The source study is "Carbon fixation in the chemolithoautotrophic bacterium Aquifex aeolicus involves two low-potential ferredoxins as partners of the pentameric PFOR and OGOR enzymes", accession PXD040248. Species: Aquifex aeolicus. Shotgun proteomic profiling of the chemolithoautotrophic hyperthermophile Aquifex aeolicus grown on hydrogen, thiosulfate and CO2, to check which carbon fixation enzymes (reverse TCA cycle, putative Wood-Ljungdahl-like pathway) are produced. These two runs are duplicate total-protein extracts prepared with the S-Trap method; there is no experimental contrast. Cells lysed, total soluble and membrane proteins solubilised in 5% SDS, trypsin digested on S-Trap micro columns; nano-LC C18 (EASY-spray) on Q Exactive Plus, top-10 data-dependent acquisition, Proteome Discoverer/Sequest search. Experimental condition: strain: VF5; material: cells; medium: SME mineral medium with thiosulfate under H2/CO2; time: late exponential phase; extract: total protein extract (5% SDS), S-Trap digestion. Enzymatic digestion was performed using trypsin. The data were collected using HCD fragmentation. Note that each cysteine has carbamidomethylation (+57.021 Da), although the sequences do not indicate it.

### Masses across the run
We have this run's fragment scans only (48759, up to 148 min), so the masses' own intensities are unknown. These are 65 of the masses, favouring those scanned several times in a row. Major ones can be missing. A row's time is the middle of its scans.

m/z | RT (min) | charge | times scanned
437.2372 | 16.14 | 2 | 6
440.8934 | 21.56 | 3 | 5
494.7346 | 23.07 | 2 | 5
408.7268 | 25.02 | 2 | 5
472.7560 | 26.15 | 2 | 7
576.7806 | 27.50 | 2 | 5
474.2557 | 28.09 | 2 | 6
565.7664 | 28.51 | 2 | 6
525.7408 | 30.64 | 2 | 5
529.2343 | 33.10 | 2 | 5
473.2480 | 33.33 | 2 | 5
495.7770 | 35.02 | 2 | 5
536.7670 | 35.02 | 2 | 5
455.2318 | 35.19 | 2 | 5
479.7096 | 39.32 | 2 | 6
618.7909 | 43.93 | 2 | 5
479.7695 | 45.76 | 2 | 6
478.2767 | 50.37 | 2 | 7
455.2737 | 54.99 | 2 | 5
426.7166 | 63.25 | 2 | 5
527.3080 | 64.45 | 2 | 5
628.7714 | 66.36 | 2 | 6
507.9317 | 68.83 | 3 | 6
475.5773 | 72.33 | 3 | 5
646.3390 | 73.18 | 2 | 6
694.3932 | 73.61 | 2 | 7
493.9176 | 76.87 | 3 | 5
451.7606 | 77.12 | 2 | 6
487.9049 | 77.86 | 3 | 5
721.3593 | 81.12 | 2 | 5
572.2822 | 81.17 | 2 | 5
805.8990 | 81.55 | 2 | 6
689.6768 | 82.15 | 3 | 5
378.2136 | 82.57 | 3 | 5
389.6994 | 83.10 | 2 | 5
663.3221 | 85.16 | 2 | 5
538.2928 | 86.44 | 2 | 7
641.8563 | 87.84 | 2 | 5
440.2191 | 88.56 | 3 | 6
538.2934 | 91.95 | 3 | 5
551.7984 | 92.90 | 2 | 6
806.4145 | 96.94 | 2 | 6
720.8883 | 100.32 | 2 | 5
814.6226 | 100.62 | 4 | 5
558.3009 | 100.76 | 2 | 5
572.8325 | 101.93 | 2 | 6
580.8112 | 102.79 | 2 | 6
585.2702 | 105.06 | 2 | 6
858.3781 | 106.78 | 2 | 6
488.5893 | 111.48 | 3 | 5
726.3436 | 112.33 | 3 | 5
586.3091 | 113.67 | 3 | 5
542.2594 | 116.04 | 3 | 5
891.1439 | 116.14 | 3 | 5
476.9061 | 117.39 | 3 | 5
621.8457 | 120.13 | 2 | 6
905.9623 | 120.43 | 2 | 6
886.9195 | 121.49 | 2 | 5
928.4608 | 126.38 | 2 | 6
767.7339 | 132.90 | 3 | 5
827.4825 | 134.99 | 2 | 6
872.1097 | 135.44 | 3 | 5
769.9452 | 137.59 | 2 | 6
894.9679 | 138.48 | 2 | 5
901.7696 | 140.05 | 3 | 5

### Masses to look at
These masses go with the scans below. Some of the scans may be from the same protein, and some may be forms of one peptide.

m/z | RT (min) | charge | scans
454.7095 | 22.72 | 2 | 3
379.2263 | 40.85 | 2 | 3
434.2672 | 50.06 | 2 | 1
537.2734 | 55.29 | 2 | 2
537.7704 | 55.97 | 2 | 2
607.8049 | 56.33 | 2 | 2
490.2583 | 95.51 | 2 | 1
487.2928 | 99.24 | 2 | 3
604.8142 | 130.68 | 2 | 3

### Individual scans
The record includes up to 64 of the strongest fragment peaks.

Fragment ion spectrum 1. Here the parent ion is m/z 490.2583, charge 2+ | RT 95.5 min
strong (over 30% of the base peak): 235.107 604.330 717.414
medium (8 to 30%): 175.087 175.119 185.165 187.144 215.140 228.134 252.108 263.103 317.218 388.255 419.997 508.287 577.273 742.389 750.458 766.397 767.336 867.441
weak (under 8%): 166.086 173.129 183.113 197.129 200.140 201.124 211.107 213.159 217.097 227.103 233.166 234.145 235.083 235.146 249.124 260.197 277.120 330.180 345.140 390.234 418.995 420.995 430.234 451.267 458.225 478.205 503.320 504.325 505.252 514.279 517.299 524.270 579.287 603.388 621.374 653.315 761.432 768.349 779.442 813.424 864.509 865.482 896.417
Ion assignments:
260.197: y2
317.218: y3
388.255: y4
517.299: y5
604.330: y6
717.414: y7
263.103: b2
235.107: a2
173.129: internal IS-CO
183.113: internal IS-H2O
201.124: internal IS
345.140: internal SEAG
Best match: DFISEAGLK (99%)
From: Glycolate oxidase iron-sulfur subunit (glpC, O67558)
Looks chimeric with: LTLEDYVK (2+), giving b2 215.140, y4 524.270, y5 653.315, y6 766.397, y7 867.441

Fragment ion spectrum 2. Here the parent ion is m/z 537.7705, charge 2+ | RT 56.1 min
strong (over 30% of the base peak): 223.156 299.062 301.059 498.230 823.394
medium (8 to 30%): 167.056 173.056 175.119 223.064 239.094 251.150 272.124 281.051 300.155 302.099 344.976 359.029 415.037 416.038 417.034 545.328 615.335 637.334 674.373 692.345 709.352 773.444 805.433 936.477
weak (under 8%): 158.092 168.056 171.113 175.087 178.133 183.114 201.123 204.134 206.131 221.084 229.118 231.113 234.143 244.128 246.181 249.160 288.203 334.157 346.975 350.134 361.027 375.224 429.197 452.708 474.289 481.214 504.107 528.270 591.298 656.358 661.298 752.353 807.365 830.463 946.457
Ion assignments:
175.119: y1
637.334: y5
752.353: y6
823.394: y7
936.477: y8
251.150: b2
158.092: y1-NH3
223.156: a2
528.270: precursor-H2O²⁺
300.155: internal IAD
350.134: internal ADY
Best match: HIADYLGER picked at isotope +1 (90%)
From: Glycolate oxidase iron-sulfur subunit (glpC, O67558)

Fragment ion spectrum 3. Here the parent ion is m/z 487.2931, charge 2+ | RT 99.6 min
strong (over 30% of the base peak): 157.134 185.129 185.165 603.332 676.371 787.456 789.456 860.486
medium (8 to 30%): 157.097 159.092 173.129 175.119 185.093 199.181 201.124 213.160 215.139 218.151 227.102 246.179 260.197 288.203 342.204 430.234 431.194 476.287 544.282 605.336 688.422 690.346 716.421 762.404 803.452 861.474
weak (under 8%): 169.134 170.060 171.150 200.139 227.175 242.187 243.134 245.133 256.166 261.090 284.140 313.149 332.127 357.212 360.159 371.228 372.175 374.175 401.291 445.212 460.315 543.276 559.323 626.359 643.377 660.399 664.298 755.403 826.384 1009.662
Ion assignments:
246.179: y2
476.287: y4
605.336: y5
676.371: y6
789.456: y7
860.486: y8
185.129: b2
157.134: a2
256.166: internal ALA
261.090: internal EM
332.127: internal AEM
360.159: internal EMV
431.194: internal AEMV
445.212: internal LAEM
Best match: LALAEMVVK (99%)
From: Glycolate oxidase iron-sulfur subunit (glpC, O67558)

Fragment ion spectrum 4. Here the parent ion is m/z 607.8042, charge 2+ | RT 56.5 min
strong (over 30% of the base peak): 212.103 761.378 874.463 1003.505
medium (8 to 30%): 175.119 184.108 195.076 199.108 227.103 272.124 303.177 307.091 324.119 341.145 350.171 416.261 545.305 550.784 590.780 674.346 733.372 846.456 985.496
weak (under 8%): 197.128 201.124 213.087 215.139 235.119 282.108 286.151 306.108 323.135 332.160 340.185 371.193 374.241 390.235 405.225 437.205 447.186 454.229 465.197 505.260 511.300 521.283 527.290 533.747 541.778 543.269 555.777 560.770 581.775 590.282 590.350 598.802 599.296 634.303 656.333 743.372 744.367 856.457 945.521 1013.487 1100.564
Ion assignments:
175.119: y1
303.177: y2
416.261: y3
545.305: y4
674.346: y5
761.378: y6
874.463: y7
1003.505: y8
1100.564: y9
550.784: y9²⁺
212.103: b2
341.145: b3
454.229: b4
286.151: y2-NH3
527.290: y4-H2O
656.333: y5-H2O
743.372: y6-H2O
856.457: y7-H2O
985.496: y8-H2O
541.778: y9-H2O²⁺
195.076: b2-NH3
323.135: b3-H2O
324.119: b3-NH3
437.205: b4-NH3
184.108: a2
598.802: precursor-H2O²⁺
599.296: precursor-NH3²⁺
199.108: internal PE-CO
201.124: internal LS
227.103: internal PE
340.185: internal PEL
371.193: internal EIQ
Best match: NPELSEEIQR (99%)
From: Glycolate oxidase iron-sulfur subunit (glpC, O67558)

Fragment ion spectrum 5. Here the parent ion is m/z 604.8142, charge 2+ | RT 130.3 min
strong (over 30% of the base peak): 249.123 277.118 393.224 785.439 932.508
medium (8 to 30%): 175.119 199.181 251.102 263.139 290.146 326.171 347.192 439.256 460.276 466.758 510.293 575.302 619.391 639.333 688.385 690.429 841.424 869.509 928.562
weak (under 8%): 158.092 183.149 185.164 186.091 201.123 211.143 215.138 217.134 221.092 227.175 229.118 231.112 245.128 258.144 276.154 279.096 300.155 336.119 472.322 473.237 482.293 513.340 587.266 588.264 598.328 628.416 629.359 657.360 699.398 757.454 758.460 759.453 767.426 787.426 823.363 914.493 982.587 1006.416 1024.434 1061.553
Ion assignments:
276.154: y2
347.192: y3
460.276: y4
575.302: y5
688.385: y6
785.439: y7
393.224: y7²⁺
932.508: y8
466.758: y8²⁺
1061.553: y9
277.118: b2
258.144: y2-H2O
767.426: y7-H2O
914.493: y8-H2O
249.123: a2
183.149: internal PI-CO
201.123: internal ID-CO
211.143: internal PI
217.134: internal FP-CO
229.118: internal ID
245.128: internal FP
300.155: internal DLA
326.171: internal PID
439.256: internal PIDL
473.237: internal FPID
510.293: internal PIDLA
639.333: internal PIDLAE
Best match: FEFPIDLAEK (99%)
From: Glycolate oxidase iron-sulfur subunit (glpC, O67558)
Looks chimeric with: EEAHGDLASNVAFLLAR (3+), giving y1 175.119, y4 472.322, y5 619.391, y6 690.429, b8 823.363, b10 1024.434

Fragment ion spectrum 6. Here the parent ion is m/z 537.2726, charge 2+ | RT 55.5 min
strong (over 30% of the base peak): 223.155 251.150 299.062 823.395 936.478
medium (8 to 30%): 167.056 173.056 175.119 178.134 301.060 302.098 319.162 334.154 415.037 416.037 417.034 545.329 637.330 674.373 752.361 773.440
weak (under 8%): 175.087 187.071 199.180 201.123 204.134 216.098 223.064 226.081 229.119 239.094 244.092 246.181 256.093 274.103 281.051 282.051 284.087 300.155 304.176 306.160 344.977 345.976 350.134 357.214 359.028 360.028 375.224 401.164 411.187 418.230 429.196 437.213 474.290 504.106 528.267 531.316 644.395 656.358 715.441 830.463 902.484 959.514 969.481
Ion assignments:
175.119: y1
637.330: y5
752.361: y6
823.395: y7
936.478: y8
251.150: b2
437.213: b4
304.176: b3-H2O
223.155: a2
528.267: precursor-H2O²⁺
187.071: internal AD
300.155: internal IAD
350.134: internal ADY
Best match: HIADYLGER (99%)
From: Glycolate oxidase iron-sulfur subunit (glpC, O67558)
Looks chimeric with: NEDALLVDGK (2+), giving y2 204.134, b2 244.092, y3 319.162, y4 418.230, y5 531.316, y6 644.395, y8 830.463

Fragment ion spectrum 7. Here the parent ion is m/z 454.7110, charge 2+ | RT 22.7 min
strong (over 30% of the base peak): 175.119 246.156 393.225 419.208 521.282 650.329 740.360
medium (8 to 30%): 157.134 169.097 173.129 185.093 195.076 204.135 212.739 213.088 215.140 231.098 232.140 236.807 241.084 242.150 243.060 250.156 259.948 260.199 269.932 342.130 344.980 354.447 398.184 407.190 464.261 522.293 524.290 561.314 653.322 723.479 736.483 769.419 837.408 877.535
Ion assignments:
175.119: y1
246.156: y2
393.225: y3
464.261: y4
521.282: y5
650.329: y6
241.084: b2-H2O
231.098: a2
Best match: EEEGAFAR (99%)
From: Glycolate oxidase iron-sulfur subunit (glpC, O67558)

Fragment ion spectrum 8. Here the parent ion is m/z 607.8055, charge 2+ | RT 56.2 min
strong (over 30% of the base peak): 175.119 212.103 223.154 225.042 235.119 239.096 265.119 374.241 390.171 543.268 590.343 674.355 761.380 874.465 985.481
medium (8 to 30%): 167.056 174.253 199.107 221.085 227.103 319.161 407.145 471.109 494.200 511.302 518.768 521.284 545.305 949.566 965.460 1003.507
Same precursor as scan 4 and at about the same time. Recurring here: scan 4's b2, y1, y4, y6, y7 and y8.
Ion assignments:
175.119: y1
545.305: y4
761.380: y6
874.465: y7
1003.507: y8
212.103: b2
Best match: NPELSEEIQR (99%)
From: Glycolate oxidase iron-sulfur subunit (glpC, O67558)

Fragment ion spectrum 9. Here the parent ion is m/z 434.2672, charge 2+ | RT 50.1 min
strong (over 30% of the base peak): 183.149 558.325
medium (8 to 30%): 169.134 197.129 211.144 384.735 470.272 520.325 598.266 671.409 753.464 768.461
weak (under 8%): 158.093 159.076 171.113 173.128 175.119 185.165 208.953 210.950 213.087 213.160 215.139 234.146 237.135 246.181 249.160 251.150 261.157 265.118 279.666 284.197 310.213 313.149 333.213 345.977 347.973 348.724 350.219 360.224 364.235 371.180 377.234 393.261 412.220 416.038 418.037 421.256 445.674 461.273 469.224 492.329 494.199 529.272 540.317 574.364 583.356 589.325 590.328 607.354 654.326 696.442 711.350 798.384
Ion assignments:
246.181: y2
360.224: y4
461.273: y5
558.325: y6
279.666: y6²⁺
671.409: y7
768.461: y8
384.735: y8²⁺
197.129: b2
310.213: b3
540.317: y6-H2O
169.134: a2
159.076: internal TG
183.149: internal PL-CO
211.144: internal PL
313.149: internal PTGG
412.220: internal PTGGV
Best match: VPLPTGGVK (99%)
From: Glycolate oxidase iron-sulfur subunit (glpC, O67558)
Looks chimeric with: IGLLHVSK (2+), giving b2 171.113, y2 234.146, b3 284.197, y3 333.213, y4 470.272, y5 583.356, y6 696.442, y7 753.464

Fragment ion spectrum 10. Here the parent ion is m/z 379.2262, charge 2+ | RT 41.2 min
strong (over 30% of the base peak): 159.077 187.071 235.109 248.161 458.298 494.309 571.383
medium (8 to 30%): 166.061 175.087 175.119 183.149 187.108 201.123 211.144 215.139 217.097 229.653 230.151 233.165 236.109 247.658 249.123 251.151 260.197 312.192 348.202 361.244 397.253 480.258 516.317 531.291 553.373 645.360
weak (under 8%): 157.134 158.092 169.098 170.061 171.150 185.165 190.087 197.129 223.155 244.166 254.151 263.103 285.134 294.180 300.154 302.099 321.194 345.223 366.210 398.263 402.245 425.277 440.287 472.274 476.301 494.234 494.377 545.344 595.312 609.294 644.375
Ion assignments:
248.161: y2
361.244: y3
458.298: y4
229.653: y4²⁺
571.383: y5
187.071: b2
300.154: b3
230.151: y2-H2O
440.287: y4-H2O
553.373: y5-H2O
159.077: a2
294.180: internal PLT-H2O
312.192: internal PLT
425.277: internal LPLT
Best match: GELPLTK (95%)
From: Glycolate oxidase iron-sulfur subunit (glpC, O67558)

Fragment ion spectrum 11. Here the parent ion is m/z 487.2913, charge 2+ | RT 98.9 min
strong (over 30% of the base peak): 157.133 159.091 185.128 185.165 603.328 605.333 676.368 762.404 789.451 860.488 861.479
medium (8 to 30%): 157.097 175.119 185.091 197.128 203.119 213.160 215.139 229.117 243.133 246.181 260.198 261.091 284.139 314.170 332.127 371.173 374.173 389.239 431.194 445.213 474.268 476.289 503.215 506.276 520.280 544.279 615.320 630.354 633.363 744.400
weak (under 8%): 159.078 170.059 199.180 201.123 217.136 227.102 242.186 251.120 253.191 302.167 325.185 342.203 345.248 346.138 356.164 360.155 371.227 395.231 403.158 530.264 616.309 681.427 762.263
The same precursor as scan 3. The peaks in common include scan 3's b2, y2, y4, y5, y6, y7 and y8.
Ion assignments:
246.181: y2
345.248: y3
476.289: y4
605.333: y5
676.368: y6
789.451: y7
395.231: y7²⁺
860.488: y8
185.128: b2
157.133: a2
314.170: internal LAE
332.127: internal AEM
360.155: internal EMV
431.194: internal AEMV
445.213: internal LAEM
Best match: LALAEMVVK (99%)
From: Glycolate oxidase iron-sulfur subunit (glpC, O67558)
Looks chimeric with: LVEIMELK (2+), giving b2 213.160, y2 260.198, b3 342.203, y3 389.239, y4 520.280, y5 633.363, y6 762.404, y7 861.479

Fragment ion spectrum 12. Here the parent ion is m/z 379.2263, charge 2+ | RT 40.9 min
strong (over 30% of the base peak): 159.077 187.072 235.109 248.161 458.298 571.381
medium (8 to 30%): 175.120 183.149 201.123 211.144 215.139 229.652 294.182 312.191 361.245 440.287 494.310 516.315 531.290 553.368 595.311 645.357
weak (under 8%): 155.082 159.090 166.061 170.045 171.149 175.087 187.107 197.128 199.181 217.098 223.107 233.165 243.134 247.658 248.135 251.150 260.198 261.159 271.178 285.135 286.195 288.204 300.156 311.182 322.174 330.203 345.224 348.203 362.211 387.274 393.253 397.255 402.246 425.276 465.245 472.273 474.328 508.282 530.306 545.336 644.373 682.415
Same precursor as scan 10 and at about the same time. Recurring here: that scan's b2, b3, y2, y3, y4, y4²⁺ and y5.
Ion assignments:
248.161: y2
361.245: y3
458.298: y4
229.652: y4²⁺
571.381: y5
286.195: y5²⁺
187.072: b2
300.156: b3
440.287: y4-H2O
553.368: y5-H2O
682.415: y6-H2O
159.077: a2
183.149: internal LP-CO
197.128: internal LT-H2O
211.144: internal LP
215.139: internal LT
243.134: internal EL
294.182: internal PLT-H2O
312.191: internal PLT
425.276: internal LPLT
Best match: GELPLTK (98%)
From: Glycolate oxidase iron-sulfur subunit (glpC, O67558)

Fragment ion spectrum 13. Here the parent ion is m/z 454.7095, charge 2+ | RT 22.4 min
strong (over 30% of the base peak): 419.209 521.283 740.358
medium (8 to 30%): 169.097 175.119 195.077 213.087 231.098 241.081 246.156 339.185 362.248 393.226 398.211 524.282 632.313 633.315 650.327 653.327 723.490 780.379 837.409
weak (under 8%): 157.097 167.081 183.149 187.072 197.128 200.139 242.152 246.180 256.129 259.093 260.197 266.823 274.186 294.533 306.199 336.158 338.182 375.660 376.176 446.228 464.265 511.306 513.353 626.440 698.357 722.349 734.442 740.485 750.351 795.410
The same precursor as scan 7 and at about the same time. Shared peaks include scan 7's y1, y2, y3, y4, y5 and y6.
Ion assignments:
175.119: y1
246.156: y2
393.226: y3
464.265: y4
521.283: y5
650.327: y6
259.093: b2
632.313: y6-H2O
241.081: b2-H2O
231.098: a2
Best match: EEEGAFAR (99%)
From: Glycolate oxidase iron-sulfur subunit (glpC, O67558)

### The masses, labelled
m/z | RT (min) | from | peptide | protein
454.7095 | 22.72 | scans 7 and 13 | EEEGAFAR | glpC
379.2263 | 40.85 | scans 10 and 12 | GELPLTK | glpC
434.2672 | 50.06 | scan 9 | VPLPTGGVK | glpC
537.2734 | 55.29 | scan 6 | HIADYLGER | glpC
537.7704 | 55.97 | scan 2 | HIADYLGER picked at isotope +1 | glpC
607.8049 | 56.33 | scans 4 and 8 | NPELSEEIQR | glpC
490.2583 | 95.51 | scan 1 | DFISEAGLK | glpC
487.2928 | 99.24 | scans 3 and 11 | LALAEMVVK | glpC
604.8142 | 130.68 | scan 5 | FEFPIDLAEK | glpC

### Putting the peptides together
- Scans 1, 2, 3, 4, 5, 6, 7, 8, 9, 10, 11, 12 and 13: 8 peptides of Glycolate oxidase iron-sulfur subunit (glpC, O67558). These scans cover residues 6-15, 33-40, 43-58, 101-109, 139-147, 337-346 and 386-394 of its 395 residues.